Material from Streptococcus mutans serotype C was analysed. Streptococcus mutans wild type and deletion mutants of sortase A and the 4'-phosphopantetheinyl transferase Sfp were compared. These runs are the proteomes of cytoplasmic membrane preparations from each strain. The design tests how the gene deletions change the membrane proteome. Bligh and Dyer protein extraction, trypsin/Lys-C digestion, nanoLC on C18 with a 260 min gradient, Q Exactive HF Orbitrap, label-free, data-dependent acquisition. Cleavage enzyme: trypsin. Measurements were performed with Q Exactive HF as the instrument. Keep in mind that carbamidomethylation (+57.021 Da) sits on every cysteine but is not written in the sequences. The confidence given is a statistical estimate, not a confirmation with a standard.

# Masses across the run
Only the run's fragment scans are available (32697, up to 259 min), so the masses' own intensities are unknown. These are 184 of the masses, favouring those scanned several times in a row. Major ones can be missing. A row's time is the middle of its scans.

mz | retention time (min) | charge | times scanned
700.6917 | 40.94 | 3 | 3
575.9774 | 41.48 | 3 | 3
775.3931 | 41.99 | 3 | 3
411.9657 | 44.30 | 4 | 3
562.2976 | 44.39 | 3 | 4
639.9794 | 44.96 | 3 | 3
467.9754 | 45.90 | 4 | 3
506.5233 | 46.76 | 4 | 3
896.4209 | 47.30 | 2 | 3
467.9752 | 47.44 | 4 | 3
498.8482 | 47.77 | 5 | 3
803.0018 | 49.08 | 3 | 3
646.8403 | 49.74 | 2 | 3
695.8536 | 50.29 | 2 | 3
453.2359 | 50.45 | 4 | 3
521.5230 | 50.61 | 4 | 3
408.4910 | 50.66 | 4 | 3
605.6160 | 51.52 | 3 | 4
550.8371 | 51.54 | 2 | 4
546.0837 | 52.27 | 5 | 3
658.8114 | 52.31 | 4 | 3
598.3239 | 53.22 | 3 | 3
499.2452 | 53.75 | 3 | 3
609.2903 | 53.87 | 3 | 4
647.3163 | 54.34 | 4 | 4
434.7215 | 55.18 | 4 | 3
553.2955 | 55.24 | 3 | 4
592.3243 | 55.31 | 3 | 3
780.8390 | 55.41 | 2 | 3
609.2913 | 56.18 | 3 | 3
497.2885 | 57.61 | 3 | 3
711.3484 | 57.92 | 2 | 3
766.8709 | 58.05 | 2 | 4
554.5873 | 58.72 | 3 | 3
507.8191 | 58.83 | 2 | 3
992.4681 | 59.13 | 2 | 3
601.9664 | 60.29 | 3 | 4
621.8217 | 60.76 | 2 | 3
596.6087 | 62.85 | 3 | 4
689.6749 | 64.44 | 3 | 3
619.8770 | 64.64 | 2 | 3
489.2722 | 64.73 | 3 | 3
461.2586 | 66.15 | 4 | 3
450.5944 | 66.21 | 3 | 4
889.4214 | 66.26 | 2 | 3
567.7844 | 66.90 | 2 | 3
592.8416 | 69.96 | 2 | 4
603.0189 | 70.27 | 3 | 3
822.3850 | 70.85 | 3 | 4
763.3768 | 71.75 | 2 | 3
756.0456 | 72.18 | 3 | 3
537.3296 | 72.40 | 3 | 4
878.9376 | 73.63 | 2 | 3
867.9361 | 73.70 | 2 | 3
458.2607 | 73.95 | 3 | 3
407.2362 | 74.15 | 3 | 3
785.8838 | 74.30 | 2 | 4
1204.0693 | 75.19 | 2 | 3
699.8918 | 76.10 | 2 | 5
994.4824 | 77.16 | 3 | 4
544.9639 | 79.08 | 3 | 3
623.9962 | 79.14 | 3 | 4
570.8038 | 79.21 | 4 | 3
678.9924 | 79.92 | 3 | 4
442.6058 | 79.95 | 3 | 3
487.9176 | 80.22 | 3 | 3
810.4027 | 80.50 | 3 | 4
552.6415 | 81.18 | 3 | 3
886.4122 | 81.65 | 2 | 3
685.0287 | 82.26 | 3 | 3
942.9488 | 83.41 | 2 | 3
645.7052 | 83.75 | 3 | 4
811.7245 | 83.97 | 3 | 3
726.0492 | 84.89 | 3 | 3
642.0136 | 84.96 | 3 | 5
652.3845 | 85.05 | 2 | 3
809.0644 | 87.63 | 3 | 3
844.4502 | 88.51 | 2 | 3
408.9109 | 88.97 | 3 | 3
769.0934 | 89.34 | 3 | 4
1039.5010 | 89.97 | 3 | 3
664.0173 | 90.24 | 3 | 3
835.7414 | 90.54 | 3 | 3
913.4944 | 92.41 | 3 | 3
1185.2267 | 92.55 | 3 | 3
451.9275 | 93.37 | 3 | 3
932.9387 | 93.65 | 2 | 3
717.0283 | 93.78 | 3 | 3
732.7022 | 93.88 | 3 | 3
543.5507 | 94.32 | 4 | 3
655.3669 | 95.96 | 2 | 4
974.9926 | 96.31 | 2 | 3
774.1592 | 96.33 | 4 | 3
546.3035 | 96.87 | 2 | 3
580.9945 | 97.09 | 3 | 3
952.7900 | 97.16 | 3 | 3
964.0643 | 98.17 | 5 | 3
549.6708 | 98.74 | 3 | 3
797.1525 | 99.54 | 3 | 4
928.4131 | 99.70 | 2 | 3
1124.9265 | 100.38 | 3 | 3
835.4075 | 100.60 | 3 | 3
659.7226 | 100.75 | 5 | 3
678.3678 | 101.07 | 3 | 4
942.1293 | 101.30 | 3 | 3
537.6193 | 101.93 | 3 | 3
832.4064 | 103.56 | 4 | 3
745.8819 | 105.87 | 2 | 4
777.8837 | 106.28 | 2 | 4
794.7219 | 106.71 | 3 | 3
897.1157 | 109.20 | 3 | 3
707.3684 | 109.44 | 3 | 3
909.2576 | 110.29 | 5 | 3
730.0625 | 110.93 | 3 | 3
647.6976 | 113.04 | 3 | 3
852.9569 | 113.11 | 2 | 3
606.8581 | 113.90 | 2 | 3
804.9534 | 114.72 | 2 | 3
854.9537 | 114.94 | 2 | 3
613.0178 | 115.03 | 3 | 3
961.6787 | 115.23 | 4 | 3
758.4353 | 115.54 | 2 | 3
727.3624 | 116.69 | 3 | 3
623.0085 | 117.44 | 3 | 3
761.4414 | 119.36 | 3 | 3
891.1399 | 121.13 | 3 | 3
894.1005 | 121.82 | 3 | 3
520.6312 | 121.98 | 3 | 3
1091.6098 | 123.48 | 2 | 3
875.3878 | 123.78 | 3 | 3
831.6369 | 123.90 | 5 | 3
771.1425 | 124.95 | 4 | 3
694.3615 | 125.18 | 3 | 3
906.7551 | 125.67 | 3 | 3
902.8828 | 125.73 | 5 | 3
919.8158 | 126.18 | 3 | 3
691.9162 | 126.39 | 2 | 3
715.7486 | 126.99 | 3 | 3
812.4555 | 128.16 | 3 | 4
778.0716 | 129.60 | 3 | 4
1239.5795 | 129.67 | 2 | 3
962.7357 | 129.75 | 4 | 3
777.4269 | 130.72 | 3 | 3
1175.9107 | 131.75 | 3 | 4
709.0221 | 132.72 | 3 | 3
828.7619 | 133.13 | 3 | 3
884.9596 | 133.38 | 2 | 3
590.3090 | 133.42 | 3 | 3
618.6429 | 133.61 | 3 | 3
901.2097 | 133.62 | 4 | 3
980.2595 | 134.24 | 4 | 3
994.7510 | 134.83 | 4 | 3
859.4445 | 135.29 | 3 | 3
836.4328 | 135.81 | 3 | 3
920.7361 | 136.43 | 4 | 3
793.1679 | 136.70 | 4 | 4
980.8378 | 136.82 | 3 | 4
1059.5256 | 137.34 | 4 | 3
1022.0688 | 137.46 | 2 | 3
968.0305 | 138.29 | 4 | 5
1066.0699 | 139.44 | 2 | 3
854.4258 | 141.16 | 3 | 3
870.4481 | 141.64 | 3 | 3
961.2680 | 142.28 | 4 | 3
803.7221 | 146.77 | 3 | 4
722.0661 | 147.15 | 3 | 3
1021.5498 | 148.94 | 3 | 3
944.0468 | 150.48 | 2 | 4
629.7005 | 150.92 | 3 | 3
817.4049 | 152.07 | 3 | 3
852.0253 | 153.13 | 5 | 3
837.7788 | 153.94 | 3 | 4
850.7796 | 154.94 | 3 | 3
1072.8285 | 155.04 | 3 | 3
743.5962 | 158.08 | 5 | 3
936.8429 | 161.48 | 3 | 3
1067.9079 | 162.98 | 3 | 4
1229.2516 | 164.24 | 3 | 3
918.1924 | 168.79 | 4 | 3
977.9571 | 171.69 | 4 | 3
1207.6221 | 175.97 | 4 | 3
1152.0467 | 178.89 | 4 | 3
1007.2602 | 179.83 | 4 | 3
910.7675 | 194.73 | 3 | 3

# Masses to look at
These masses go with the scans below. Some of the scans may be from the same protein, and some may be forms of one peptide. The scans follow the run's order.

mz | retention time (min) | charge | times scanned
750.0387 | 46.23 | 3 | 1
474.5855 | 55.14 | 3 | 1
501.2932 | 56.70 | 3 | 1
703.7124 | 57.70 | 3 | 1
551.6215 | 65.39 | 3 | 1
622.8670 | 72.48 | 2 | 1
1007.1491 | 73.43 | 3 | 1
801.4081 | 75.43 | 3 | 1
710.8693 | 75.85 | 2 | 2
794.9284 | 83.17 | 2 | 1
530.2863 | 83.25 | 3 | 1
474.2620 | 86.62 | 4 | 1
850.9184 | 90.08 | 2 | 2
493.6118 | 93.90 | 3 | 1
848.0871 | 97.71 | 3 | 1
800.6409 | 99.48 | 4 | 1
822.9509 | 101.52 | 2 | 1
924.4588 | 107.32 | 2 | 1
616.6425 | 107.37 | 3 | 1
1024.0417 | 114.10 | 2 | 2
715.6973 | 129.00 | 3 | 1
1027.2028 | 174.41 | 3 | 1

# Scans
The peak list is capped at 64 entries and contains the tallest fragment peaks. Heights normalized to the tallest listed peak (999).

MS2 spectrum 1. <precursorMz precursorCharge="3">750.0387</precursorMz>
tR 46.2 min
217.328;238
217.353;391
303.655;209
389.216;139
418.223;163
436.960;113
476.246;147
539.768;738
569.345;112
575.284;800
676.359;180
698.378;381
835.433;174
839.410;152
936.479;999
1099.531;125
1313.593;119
First choice: RLGLEEHENAYPYSLSGGQK, 0.99
From: Amino acid ABC transporter ATP-binding protein (IGS65_002405, A0AAX1K3Q5)
Explained peaks:
y9 936.479
b10^2 575.284
b9^2 539.768
b6 698.378
y7 676.359
b7 835.433
b7^2 418.223
y8 839.410
y5 476.246
y4 389.216
y10 1099.531
b5 569.345

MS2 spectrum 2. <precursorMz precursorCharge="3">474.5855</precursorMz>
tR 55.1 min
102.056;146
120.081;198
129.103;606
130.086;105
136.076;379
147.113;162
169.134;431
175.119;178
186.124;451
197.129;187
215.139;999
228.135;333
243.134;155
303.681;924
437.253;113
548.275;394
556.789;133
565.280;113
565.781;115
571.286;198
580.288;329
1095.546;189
First choice: INVPGEKEFFNK, 0.90
From: Alkyl hydroperoxide reductase subunit F (ahpF, A0AAX1K4L4)
Explained peaks:
y1-18 129.103
y9^2 548.275
b2 228.135
immonium F 120.081
y9 1095.546
y1 147.113
immonium E 102.056
y1-17 130.086

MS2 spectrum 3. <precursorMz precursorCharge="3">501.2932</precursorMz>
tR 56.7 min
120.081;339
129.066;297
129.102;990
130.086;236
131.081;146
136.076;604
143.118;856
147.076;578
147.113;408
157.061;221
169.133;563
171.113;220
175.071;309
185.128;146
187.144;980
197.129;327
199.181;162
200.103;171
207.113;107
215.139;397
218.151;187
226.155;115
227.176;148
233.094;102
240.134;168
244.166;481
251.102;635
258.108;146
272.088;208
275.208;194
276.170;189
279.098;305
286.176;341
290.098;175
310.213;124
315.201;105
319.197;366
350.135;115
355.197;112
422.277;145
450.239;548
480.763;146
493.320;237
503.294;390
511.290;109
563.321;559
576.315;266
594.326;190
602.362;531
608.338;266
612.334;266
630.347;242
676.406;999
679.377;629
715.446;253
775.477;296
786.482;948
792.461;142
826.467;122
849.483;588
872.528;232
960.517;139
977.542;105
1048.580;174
First choice: EKGITTPVLIMTAK, 0.99
From: Response regulator transcription factor (IGS65_002625, A0AAX1K4K9)
Explained peaks:
y6 676.406
y1-18 129.102
y5 563.321
y4 450.239
y1 147.113
y3 319.197
y7 775.477
b6-18 612.334
b6 630.347
y1-17 130.086
y8 872.528
y2 218.151
b2-18 240.134
int(PVL) 310.213
b8 826.467
b7-18^2 355.197
b5-18 511.290
Apparently also in the isolation window: SSDYAQGIADAFKK, charge 3, m/z 500.92; its peaks: b2 175.071, y2 275.208, b3 290.098, y3 422.277, y5 608.338, y6 679.377, y7 792.461, y8 849.483, y9 977.542, y10 1048.580

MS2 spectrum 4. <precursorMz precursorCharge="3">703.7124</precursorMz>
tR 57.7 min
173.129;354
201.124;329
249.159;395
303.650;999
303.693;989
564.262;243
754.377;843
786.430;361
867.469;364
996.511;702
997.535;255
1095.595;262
First choice: SIQKTDLVEVELDNGAHLK, 0.90
From: Alkyl hydroperoxide reductase subunit F (ahpF, A0AAX1K4L4)
Explained peaks:
y7 754.377
y9 996.511
y8 867.469
b7 786.430
a2 173.129
b2 201.124
y10 1095.595
b9-17 997.535

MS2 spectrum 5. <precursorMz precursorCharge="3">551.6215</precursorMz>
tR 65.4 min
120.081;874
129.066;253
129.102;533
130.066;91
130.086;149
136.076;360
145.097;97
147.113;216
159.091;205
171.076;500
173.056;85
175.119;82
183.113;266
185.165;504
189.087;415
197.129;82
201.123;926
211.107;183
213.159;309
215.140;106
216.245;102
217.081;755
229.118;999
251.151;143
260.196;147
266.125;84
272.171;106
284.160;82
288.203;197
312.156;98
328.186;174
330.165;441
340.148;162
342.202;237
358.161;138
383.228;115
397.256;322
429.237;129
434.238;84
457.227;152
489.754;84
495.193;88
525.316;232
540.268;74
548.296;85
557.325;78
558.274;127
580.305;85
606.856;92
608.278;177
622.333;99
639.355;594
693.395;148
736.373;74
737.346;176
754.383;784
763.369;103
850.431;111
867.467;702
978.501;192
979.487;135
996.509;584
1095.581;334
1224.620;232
Against scan 4, the neutral mass is about 456.27 Da lighter. Recurring here: that scan's y7, y8, y9 and y10. Shifted by that mass: scan 4's b7 to 330.165 (b3 here).
First choice: TDLVEVELDNGAHLK, 0.99
From: Alkyl hydroperoxide reductase subunit F (ahpF, A0AAX1K4L4)
Explained peaks:
int(DL) 229.118
int(DL-28) 201.123
y7 754.383
b2 217.081
y8 867.467
y6 639.355
y9 996.509
y1-18 129.102
int(LV-28) 185.165
b3 330.165
a2 189.087
y10 1095.581
y3 397.256
int(LV) 213.159
int(GA) 129.066
int(LVE) 342.202
y5 525.316
y11 1224.620
y1 147.113
y9-18 978.501
int(DLV) 328.186
int(EVE-18) 340.148
int(DLVE) 457.227
y1-17 130.086
y2 260.196
int(HL) 251.151
int(EVE) 358.161
y9-17 979.487
b4 429.237
b5 558.274
y8-17 850.431
y6-17 622.333
b3-18 312.156
y10^2 548.296
int(GAH) 266.125
y8^2 434.238
y9-18^2 489.754
b5-18 540.268
y7-18 736.373

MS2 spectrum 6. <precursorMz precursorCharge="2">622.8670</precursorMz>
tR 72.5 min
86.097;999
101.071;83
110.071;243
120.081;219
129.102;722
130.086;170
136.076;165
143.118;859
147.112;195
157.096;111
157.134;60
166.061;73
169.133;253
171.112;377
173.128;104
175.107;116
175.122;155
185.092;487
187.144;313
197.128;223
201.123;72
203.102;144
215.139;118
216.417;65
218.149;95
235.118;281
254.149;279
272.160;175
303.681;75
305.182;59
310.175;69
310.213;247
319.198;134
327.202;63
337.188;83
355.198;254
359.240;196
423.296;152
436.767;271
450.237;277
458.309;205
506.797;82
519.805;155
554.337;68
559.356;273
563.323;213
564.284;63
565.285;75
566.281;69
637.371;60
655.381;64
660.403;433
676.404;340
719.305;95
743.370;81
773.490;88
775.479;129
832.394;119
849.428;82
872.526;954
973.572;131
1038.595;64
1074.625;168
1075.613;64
Against scan 3, this peptide measures about 257.14 Da lighter. Recurring here: that scan's y1, y2, y3, y4, y5, y6, y7 and y8.
First choice: GITTPVLIMTAK, 0.99
From: Response regulator transcription factor (IGS65_002625, A0AAX1K4K9)
Explained peaks:
immonium L/I 86.097
y8 872.526
a2 143.118
y1-18 129.102
int(TT-18) 185.092
b2 171.112
y6 676.404
int(IT-28) 187.144
b3-18 254.149
y4 450.237
y8^2 436.767
b4-18 355.198
int(PV-28) 169.133
int(PVL) 310.213
int(PV) 197.128
y5 563.323
y1 147.112
b3 272.160
y1-17 130.086
y10 1074.625
int(PVLI) 423.296
int(TT) 203.102
y3 319.198
y9 973.572
y7 775.479
int(IT) 215.139
int(TT-28) 175.107
y2 218.149
y2-17 201.123
int(PVLIM) 554.337
int(PVLIMT) 655.381
Apparently also in the isolation window: SKPHVNIGTIGHVDHGKTTLTAAITTVLAR, charge 5, m/z 622.55; its peaks: y3 359.240, y4 458.309, y5 559.356, y6 660.403, y7 773.490

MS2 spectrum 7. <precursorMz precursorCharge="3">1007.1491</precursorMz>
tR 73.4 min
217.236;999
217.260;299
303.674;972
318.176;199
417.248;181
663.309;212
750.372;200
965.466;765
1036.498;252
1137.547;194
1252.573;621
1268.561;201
First choice: SGKFNENNLTYGELTVDTATNTTMVNGK, 0.90
From: Response regulator transcription factor (IGS65_002625, A0AAX1K4K9)
Explained peaks:
y9 965.466
y12 1252.573
y10 1036.498
b6 663.309
b11 1268.561
y7 750.372
y3 318.176
y11 1137.547
y4 417.248

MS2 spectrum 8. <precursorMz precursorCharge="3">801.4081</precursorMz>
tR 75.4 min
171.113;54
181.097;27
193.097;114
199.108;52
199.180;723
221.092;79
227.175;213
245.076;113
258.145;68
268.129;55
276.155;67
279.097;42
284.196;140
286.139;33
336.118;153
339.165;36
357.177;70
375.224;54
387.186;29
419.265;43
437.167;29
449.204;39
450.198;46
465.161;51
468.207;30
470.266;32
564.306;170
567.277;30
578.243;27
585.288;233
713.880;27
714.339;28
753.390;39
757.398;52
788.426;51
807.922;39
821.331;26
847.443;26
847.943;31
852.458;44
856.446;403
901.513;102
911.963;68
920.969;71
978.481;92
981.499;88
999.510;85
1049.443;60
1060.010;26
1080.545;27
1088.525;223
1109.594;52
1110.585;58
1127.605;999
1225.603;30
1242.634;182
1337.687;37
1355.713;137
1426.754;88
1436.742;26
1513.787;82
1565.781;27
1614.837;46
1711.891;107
First choice: IIGYDEPTSALDPELRQEVEK, 0.99
From: Amino acid ABC transporter ATP-binding protein (IGS65_002405, A0AAX1K3Q5)
Explained peaks:
y9 1127.605
a2 199.180
y15^2 856.446
int(PTSALD) 585.288
y19^2 1088.525
b2 227.175
y10 1242.634
y9^2 564.306
int(GYD) 336.118
b3 284.196
y11 1355.713
int(GY-28) 193.097
int(DE) 245.076
y15 1711.891
y7 901.513
y17^2 978.481
y12 1426.754
y13 1513.787
int(GY) 221.092
y16^2 920.969
int(QEV) 357.177
y16-18^2 911.963
y2-18 258.145
y2 276.155
y9-17 1110.585
int(PTS-18) 268.129
int(IG) 171.113
y3 375.224
int(PT) 199.108
y9-18 1109.594
y13^2 757.398
y6 788.426
int(GYDE) 465.161
y14 1614.837
int(YD) 279.097
y14^2 807.922
int(IGYD) 449.204
int(PELRQE) 753.390
int(QEV-18) 339.165
int(PTS) 286.139
y15-18^2 13C 847.943
y10-17 1225.603
int(SALD) 387.186
int(PT-18) 181.097
y12^2 713.880
y18^2 1060.010
y15-18^2 847.443

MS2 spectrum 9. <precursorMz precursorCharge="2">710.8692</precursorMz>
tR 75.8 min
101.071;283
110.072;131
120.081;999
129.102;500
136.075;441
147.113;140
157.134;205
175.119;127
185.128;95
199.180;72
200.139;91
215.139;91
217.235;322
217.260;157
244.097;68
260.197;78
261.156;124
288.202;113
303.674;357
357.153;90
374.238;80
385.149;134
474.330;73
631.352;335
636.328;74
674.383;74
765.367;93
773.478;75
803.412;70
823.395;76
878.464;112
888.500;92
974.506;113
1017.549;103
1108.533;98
First choice: LAQTELEDFINK, 0.99
From: GntR family transcriptional regulator (IGS65_002340, A0AAX1K3N4)
Explained peaks:
immonium F 120.081
y1-18 129.102
immonium Q 101.071
a2 157.134
y1 147.113
y2 261.156
y7 878.464
y9 1108.533
b2 185.128
y6 765.367
y3 374.238
y5 636.328

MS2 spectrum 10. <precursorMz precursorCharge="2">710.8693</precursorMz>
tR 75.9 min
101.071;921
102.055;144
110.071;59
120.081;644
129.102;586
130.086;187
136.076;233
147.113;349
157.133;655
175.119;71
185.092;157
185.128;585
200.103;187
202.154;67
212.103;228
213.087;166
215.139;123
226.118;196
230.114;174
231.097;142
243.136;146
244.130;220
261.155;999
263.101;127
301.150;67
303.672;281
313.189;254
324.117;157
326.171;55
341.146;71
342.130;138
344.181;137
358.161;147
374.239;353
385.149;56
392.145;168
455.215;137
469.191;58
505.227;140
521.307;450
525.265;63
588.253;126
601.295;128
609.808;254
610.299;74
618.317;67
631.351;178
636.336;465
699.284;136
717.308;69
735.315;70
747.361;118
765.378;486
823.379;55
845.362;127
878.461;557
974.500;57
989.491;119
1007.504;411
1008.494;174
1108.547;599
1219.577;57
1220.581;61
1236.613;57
The same precursor as scan 9 and at about the same time. Recurring here: that scan's b2, y1, y2, y3, y5, y6, y7 and y9.
First choice: LAQTELEDFINK, 0.99
From: GntR family transcriptional regulator (IGS65_002340, A0AAX1K3N4)
Explained peaks:
y2 261.155
immonium Q 101.071
a2 157.133
immonium F 120.081
y9 1108.547
y1-18 129.102
b2 185.128
y7 878.461
y6 765.378
y5 636.336
y4 521.307
y8 1007.504
y3 374.239
y1 147.113
b3 313.189
y10-18^2 609.808
int(QT-18) 212.103
y2-17 244.130
y1-17 130.086
int(AQ) 200.103
int(QT) 230.114
int(EDF) 392.145
int(TE-18) 213.087
int(LED) 358.161
int(EL) 243.136
immonium E 102.055
int(TE) 231.097
int(LEDF) 505.227
int(TEL) 344.181
int(DF) 263.101
int(EL-28) 215.139
y8-18 989.491
y6-18 747.361
y10-17^2 610.299
int(AQT) 301.150
y5-18 618.317
b5-18 525.265
y10-17 13C 1220.581
y10 1236.613
y10-17 1219.577
int(TEL-18) 326.171

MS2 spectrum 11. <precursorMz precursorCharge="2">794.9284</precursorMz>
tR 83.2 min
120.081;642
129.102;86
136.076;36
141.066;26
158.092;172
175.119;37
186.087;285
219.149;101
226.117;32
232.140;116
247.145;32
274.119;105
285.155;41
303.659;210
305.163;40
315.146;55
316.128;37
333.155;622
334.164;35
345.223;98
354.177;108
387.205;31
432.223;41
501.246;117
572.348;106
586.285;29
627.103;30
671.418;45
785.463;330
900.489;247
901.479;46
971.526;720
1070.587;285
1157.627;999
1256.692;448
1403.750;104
First choice: NAFVSVADNVNIIGR, 0.99
From: DUF2179 domain-containing protein (SMU_2100c, Q8DRW0)
Explained peaks:
y11 1157.627
y9 971.526
immonium F 120.081
b3 333.155
y12 1256.692
y7 785.463
b2 186.087
y10 1070.587
y8 900.489
a2 158.092
b5-18 501.246
y2 232.140
y5 572.348
y13 1403.750
int(FV-28) 219.149
y3 345.223
b3-18 315.146
y6 671.418
b4 432.223
a3 305.163
y1 175.119
b3-17 316.128
int(FV) 247.145

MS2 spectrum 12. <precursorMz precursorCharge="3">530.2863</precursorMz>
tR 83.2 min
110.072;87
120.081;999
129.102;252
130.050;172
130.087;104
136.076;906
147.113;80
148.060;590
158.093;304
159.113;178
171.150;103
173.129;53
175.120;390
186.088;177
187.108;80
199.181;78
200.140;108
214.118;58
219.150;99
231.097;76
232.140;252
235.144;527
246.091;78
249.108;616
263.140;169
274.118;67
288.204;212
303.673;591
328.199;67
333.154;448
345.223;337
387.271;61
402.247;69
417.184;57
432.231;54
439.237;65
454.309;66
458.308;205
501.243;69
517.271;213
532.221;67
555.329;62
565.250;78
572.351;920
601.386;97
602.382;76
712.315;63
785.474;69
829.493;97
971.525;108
Same neutral mass as scan 11, in a different charge state and at about the same time. The peaks in common include that scan's b3, b4, y1, y2, y3, y5, y7 and y9.
First choice: NAFVSVADNVNIIGR, 0.99
From: DUF2179 domain-containing protein (SMU_2100c, Q8DRW0)
Explained peaks:
immonium F 120.081
y5 572.351
b3 333.154
y1 175.120
y3 345.223
a2 158.093
y2 232.140
y4 458.308
int(VS-28) 159.113
b2 186.088
y9 971.525
int(VS) 187.108
y7 785.474
b5-18 501.243
y3-17 328.199
y5-17 555.329
int(NV) 214.118
b4 432.231

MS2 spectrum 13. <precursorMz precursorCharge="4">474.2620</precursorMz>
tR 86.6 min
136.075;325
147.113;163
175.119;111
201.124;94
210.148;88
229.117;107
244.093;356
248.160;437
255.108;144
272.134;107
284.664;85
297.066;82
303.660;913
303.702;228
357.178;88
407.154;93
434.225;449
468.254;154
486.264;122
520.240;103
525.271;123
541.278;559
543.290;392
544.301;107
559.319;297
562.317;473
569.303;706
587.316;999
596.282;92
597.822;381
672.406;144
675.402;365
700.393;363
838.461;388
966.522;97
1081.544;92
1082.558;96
First choice: DRLTTILDQYIKGETK, 0.99
From: GntR family transcriptional regulator (IGS65_002340, A0AAX1K3N4)
Explained peaks:
b5 587.316
b5-18 569.303
y9^2 541.278
y5 562.317
y4 434.225
y2 248.160
y7 838.461
y10^2 597.822
y6 675.402
b6 700.393
int(DQ) 244.093
immonium Y 136.075
a5 559.319
y1 147.113
b4-18 468.254
a6 672.406
b2-17 255.108
b4 486.264
int(LD) 229.117
b2 272.134
y5-18 544.301
int(LDQY) 520.240
y8 966.522
int(LD-28) 201.124
int(DQY) 407.154
y9 1081.544
int(LDQ) 357.178

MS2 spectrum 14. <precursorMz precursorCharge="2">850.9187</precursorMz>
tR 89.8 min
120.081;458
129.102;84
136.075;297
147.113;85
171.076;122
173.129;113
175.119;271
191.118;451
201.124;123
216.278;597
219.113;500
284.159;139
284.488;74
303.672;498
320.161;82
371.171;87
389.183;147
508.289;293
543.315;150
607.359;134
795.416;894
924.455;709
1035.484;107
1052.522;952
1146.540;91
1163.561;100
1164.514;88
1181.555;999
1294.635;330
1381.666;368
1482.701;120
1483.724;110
First choice: AFTSLEQEGMVFSVR, 0.99
From: GntR family transcriptional regulator (IGS65_002340, A0AAX1K3N4)
Explained peaks:
y10 1181.555
y9 1052.522
y7 795.416
y8 924.455
b2 219.113
immonium F 120.081
a2 191.118
y12 1381.666
y11 1294.635
y4 508.289
y1 175.119
b4-18 389.183
y5 607.359
int(SL) 201.124
y13 1482.701
int(SL-28) 173.129
y9-17 1035.484
y10-18 1163.561
y10-17 1164.514
b3 320.161

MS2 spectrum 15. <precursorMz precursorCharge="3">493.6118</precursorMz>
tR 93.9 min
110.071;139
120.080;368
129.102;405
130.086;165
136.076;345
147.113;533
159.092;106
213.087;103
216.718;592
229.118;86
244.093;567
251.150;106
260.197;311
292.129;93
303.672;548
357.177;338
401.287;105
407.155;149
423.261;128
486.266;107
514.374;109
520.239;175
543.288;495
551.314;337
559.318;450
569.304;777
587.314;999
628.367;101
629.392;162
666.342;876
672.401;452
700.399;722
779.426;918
Relative to scan 13, the neutral mass is about 415.21 Da lighter. Shared peaks include scan 13's b4, b5, b6 and y1. Shifted by that mass: scan 13's y6 to 260.197 (y2 here), y7 to 423.261 (y3 here), y8 to 551.314 (y4 here), y9 to 666.342 (y5 here).
First choice: DRLTTILDQYIK, 0.99
From: GntR family transcriptional regulator (IGS65_002340, A0AAX1K3N4)
Explained peaks:
b5 587.314
y6 779.426
y5 666.342
b5-18 569.304
b6 700.399
int(DQ) 244.093
y1 147.113
a6 672.401
a5 559.318
y1-18 129.102
immonium Y 136.076
int(LDQ) 357.177
y4 551.314
y2 260.197
int(LDQY) 520.239
y1-17 130.086
int(DQY) 407.155
y3 423.261
b4 486.266
int(QY) 292.129
int(LD) 229.118

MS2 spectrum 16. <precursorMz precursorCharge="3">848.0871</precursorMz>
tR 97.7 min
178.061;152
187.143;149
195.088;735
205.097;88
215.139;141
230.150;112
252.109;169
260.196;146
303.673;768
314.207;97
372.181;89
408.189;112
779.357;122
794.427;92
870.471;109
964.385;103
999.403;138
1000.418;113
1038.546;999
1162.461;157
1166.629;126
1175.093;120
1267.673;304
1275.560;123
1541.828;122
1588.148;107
First choice: GHGFELGADDYLTKPFYLEELK, 0.90
From: Response regulator transcription factor (IGS65_002625, A0AAX1K4K9)
Explained peaks:
y8 1038.546
b2 195.088
y10 1267.673
b3 252.109
b11 1162.461
int(LT-28) 187.143
y2 260.196
int(LT) 215.139
b10 999.403
y9 1166.629
b12 1275.560
int(PFYLEE) 779.357
int(TK) 230.150
int(PFY) 408.189
y6 794.427
int(GF) 205.097

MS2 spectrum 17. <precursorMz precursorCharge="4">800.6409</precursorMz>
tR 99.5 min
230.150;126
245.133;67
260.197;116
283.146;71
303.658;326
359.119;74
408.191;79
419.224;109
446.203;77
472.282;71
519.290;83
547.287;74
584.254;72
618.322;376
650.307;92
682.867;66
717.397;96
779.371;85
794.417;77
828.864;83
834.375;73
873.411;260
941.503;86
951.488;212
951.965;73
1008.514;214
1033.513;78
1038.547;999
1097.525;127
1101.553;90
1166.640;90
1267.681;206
Relative to scan 16, this peptide measures about 657.30 Da heavier. The peaks in common include that scan's y2, y6, y8, y9 and y10.
First choice: EGLDDKGHGFELGADDYLTKPFYLEELK, 0.90
From: Response regulator transcription factor (IGS65_002625, A0AAX1K4K9)
Explained peaks:
y8 1038.547
y16^2 951.488
y10 1267.681
int(TK) 230.150
y2 260.197
y9 1166.640
y7 941.503
b16^2 828.864
int(PFY) 408.191
b9-18^2 446.203
y6 794.417
int(GADD) 359.119
b8-18 834.375
b11-18^2 584.254

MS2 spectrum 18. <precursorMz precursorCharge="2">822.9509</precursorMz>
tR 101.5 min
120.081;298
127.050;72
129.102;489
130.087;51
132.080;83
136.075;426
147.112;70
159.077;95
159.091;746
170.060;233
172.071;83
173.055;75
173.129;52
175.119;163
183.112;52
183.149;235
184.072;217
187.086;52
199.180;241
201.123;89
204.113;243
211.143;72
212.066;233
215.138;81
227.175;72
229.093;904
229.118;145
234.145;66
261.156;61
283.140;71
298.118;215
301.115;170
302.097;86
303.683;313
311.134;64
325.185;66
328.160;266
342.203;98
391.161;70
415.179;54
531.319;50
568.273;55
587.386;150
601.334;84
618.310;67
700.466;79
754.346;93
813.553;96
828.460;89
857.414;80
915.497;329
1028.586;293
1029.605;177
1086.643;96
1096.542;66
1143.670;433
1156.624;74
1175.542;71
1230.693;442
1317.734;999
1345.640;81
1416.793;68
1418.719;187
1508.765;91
First choice: NNVSSGGTDIISLLVR, 0.99
From: DUF2179 domain-containing protein (SMU_2100c, Q8DRW0)
Explained peaks:
y13 1317.734
b2 229.093
y12 1230.693
y11 1143.670
b3 328.160
b2-17 212.066
y1 175.119
y5 587.386
int(DII) 342.203
y7 813.553
y10 1086.643
y6 700.466
y14 1416.793
b3-17 311.134

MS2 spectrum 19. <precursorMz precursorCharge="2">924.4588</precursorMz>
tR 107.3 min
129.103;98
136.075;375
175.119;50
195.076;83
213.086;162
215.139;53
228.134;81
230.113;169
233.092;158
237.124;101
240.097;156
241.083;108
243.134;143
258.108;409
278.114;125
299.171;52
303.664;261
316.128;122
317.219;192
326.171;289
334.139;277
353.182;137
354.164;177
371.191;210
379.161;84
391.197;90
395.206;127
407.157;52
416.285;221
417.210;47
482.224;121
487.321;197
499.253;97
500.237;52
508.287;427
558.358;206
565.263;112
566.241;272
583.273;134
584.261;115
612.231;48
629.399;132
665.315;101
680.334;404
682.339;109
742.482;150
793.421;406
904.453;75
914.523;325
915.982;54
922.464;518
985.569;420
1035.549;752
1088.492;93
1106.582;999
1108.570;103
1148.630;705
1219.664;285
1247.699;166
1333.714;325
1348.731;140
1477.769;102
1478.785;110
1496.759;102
First choice: YSTYNLALEIGDIYGR, 0.99
From: acylphosphatase (SMU_1725, Q8DSP9)
Explained peaks:
y10 1106.582
y9 1035.549
y8 922.464
y4 508.287
y7 793.421
y6 680.334
immonium Y 136.075
y12 1333.714
y11 1219.664
b3-18 334.139
b2-18 233.092
int(LE) 243.134
y3 395.206
int(YN) 278.114
y13-18 1478.785
y13 1496.759
int(YNL) 391.197
int(TYN) 379.161
int(NL) 228.134
y8-18 904.453
int(LE-28) 215.139
int(NLA) 299.171
y1 175.119
b5-17 612.231
Apparently also in the isolation window: QEIETVYAGDIAAAVGLK, charge 2, m/z 924.49; its peaks: b2 258.108, y3 317.219, b3 371.191, y4 416.285, y5 487.321, b4 500.237, y6 558.358, y7 629.399, y8 742.482, y11 985.569, y12 1148.630, y13 1247.699

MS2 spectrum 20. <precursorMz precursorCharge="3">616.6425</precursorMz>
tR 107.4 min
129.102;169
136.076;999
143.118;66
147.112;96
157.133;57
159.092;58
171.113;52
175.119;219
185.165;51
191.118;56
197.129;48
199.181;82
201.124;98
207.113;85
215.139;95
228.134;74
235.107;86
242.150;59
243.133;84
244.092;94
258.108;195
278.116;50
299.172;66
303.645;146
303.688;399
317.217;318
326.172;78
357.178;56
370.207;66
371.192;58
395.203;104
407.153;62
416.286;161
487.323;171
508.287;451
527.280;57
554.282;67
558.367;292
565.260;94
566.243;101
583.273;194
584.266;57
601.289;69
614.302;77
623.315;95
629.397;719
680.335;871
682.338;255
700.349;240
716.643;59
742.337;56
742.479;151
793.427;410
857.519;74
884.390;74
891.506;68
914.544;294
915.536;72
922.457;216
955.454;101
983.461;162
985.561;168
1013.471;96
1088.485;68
The same neutral mass as scan 19, at another charge and at about the same time. The peaks in common include that scan's y1, y3, y4, y6, y7 and y8.
First choice: YSTYNLALEIGDIYGR, 0.99
From: acylphosphatase (SMU_1725, Q8DSP9)
Explained peaks:
immonium Y 136.076
y6 680.335
y4 508.287
y7 793.427
y1 175.119
y8 922.457
y5-17^2 303.645
y3 395.203
y5 623.315
int(NLA) 299.172
b6 742.337
Apparently also in the isolation window: QEIETVYAGDIAAAVGLK, charge 3, m/z 616.66; its peaks: y1 147.112, b2 258.108, y3 317.217, b3 371.192, y4 416.286, y5 487.323, y7 629.397, b6 700.349, y8 742.479, y11 985.561

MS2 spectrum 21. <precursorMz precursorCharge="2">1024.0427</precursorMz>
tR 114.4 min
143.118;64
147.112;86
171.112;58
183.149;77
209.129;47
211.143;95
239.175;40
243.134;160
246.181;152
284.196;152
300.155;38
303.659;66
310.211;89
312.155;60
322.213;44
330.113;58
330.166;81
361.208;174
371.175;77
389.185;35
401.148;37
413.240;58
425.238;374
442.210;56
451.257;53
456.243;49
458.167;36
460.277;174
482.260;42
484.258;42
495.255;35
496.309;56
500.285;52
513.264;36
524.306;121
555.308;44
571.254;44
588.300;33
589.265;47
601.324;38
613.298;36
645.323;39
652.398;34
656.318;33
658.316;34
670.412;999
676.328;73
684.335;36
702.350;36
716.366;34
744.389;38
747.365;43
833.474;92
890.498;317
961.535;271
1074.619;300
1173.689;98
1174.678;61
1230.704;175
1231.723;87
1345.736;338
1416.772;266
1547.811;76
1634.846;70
First choice: not identified

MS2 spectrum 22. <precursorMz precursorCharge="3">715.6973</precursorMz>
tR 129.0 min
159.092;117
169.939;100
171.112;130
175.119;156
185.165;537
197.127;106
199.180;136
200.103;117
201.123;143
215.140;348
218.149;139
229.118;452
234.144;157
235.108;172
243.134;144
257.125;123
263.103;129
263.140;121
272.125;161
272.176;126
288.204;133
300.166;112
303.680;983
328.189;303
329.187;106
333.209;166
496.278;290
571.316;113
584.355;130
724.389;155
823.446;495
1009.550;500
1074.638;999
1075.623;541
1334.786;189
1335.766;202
First choice: IWGFDSDTTISVVEVYVSK, 0.90
From: Response regulator transcription factor (IGS65_002625, A0AAX1K4K9)
Explained peaks:
y9 1009.550
y7 823.446
y4 496.278
y3 333.209
y2 234.144
y6 724.389
a2 272.176
immonium W 159.092
b2 300.166

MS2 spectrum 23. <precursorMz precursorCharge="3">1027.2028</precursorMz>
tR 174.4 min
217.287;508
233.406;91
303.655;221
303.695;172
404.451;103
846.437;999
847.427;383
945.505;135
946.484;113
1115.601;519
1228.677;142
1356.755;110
First choice: TTNEEYLLDLEGVFVQIGLVPSTDWLK, 0.60
From: Alkyl hydroperoxide reductase subunit F (ahpF, A0AAX1K4L4), if the peptide is right
Explained peaks:
y7 846.437
y10 1115.601
y8 945.505
y12 1356.755

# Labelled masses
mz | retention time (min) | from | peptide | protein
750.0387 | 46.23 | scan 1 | RLGLEEHENAYPYSLSGGQK | Amino acid ABC transporter ATP-binding protein (A0AAX1K3Q5)
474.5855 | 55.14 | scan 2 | INVPGEKEFFNK | ahpF
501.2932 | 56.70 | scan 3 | EKGITTPVLIMTAK | Response regulator transcription factor (A0AAX1K4K9)
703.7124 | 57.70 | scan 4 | SIQKTDLVEVELDNGAHLK | ahpF
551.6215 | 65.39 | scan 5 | TDLVEVELDNGAHLK | ahpF
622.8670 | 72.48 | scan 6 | GITTPVLIMTAK | Response regulator transcription factor (A0AAX1K4K9)
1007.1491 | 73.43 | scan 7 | SGKFNENNLTYGELTVDTATNTTMVNGK | Response regulator transcription factor (A0AAX1K4K9)
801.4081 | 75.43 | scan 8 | IIGYDEPTSALDPELRQEVEK | Amino acid ABC transporter ATP-binding protein (A0AAX1K3Q5)
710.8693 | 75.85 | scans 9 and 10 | LAQTELEDFINK | GntR family transcriptional regulator (A0AAX1K3N4)
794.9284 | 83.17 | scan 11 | NAFVSVADNVNIIGR | DUF2179 domain-containing protein (Q8DRW0)
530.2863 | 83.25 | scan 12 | NAFVSVADNVNIIGR | DUF2179 domain-containing protein (Q8DRW0)
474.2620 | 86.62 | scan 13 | DRLTTILDQYIKGETK | GntR family transcriptional regulator (A0AAX1K3N4)
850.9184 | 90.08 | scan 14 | AFTSLEQEGMVFSVR | GntR family transcriptional regulator (A0AAX1K3N4)
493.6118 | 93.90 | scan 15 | DRLTTILDQYIK | GntR family transcriptional regulator (A0AAX1K3N4)
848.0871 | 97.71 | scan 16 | GHGFELGADDYLTKPFYLEELK | Response regulator transcription factor (A0AAX1K4K9)
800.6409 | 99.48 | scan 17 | EGLDDKGHGFELGADDYLTKPFYLEELK | Response regulator transcription factor (A0AAX1K4K9)
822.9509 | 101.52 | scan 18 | NNVSSGGTDIISLLVR | DUF2179 domain-containing protein (Q8DRW0)
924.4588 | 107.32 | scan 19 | YSTYNLALEIGDIYGR | acylphosphatase (Q8DSP9)
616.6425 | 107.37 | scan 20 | YSTYNLALEIGDIYGR | acylphosphatase (Q8DSP9)
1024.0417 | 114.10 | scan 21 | not assigned | -
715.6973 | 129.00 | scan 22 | IWGFDSDTTISVVEVYVSK | Response regulator transcription factor (A0AAX1K4K9)
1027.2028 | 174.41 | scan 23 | TTNEEYLLDLEGVFVQIGLVPSTDWLK (uncertain) | ahpF, if the peptide is right

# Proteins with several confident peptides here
- Scans 1 and 8: 2 peptides of Amino acid ABC transporter ATP-binding protein (IGS65_002405, A0AAX1K3Q5). These scans cover residues 120-139 and 154-174 of its 209 residues.
- Scans 2, 4 and 5: 3 peptides of Alkyl hydroperoxide reductase subunit F (ahpF, A0AAX1K4L4). These scans cover residues 288-306 and 321-332 of its 510 residues. Scan 23 may belong here too.
- Scans 3, 6, 7, 16, 17 and 22: 6 peptides of Response regulator transcription factor (IGS65_002625, A0AAX1K4K9). These scans cover residues 68-109, 119-146 and 178-196 of its 224 residues.
- Scans 9, 10, 13, 14 and 15: 4 peptides of GntR family transcriptional regulator (IGS65_002340, A0AAX1K3N4). These scans cover residues 54-68, 88-99 and 108-123 of its 123 residues.
- Scans 11, 12 and 18: 2 peptides of DUF2179 domain-containing protein (SMU_2100c, Q8DRW0). These scans cover residues 159-174 and 293-307 of its 312 residues.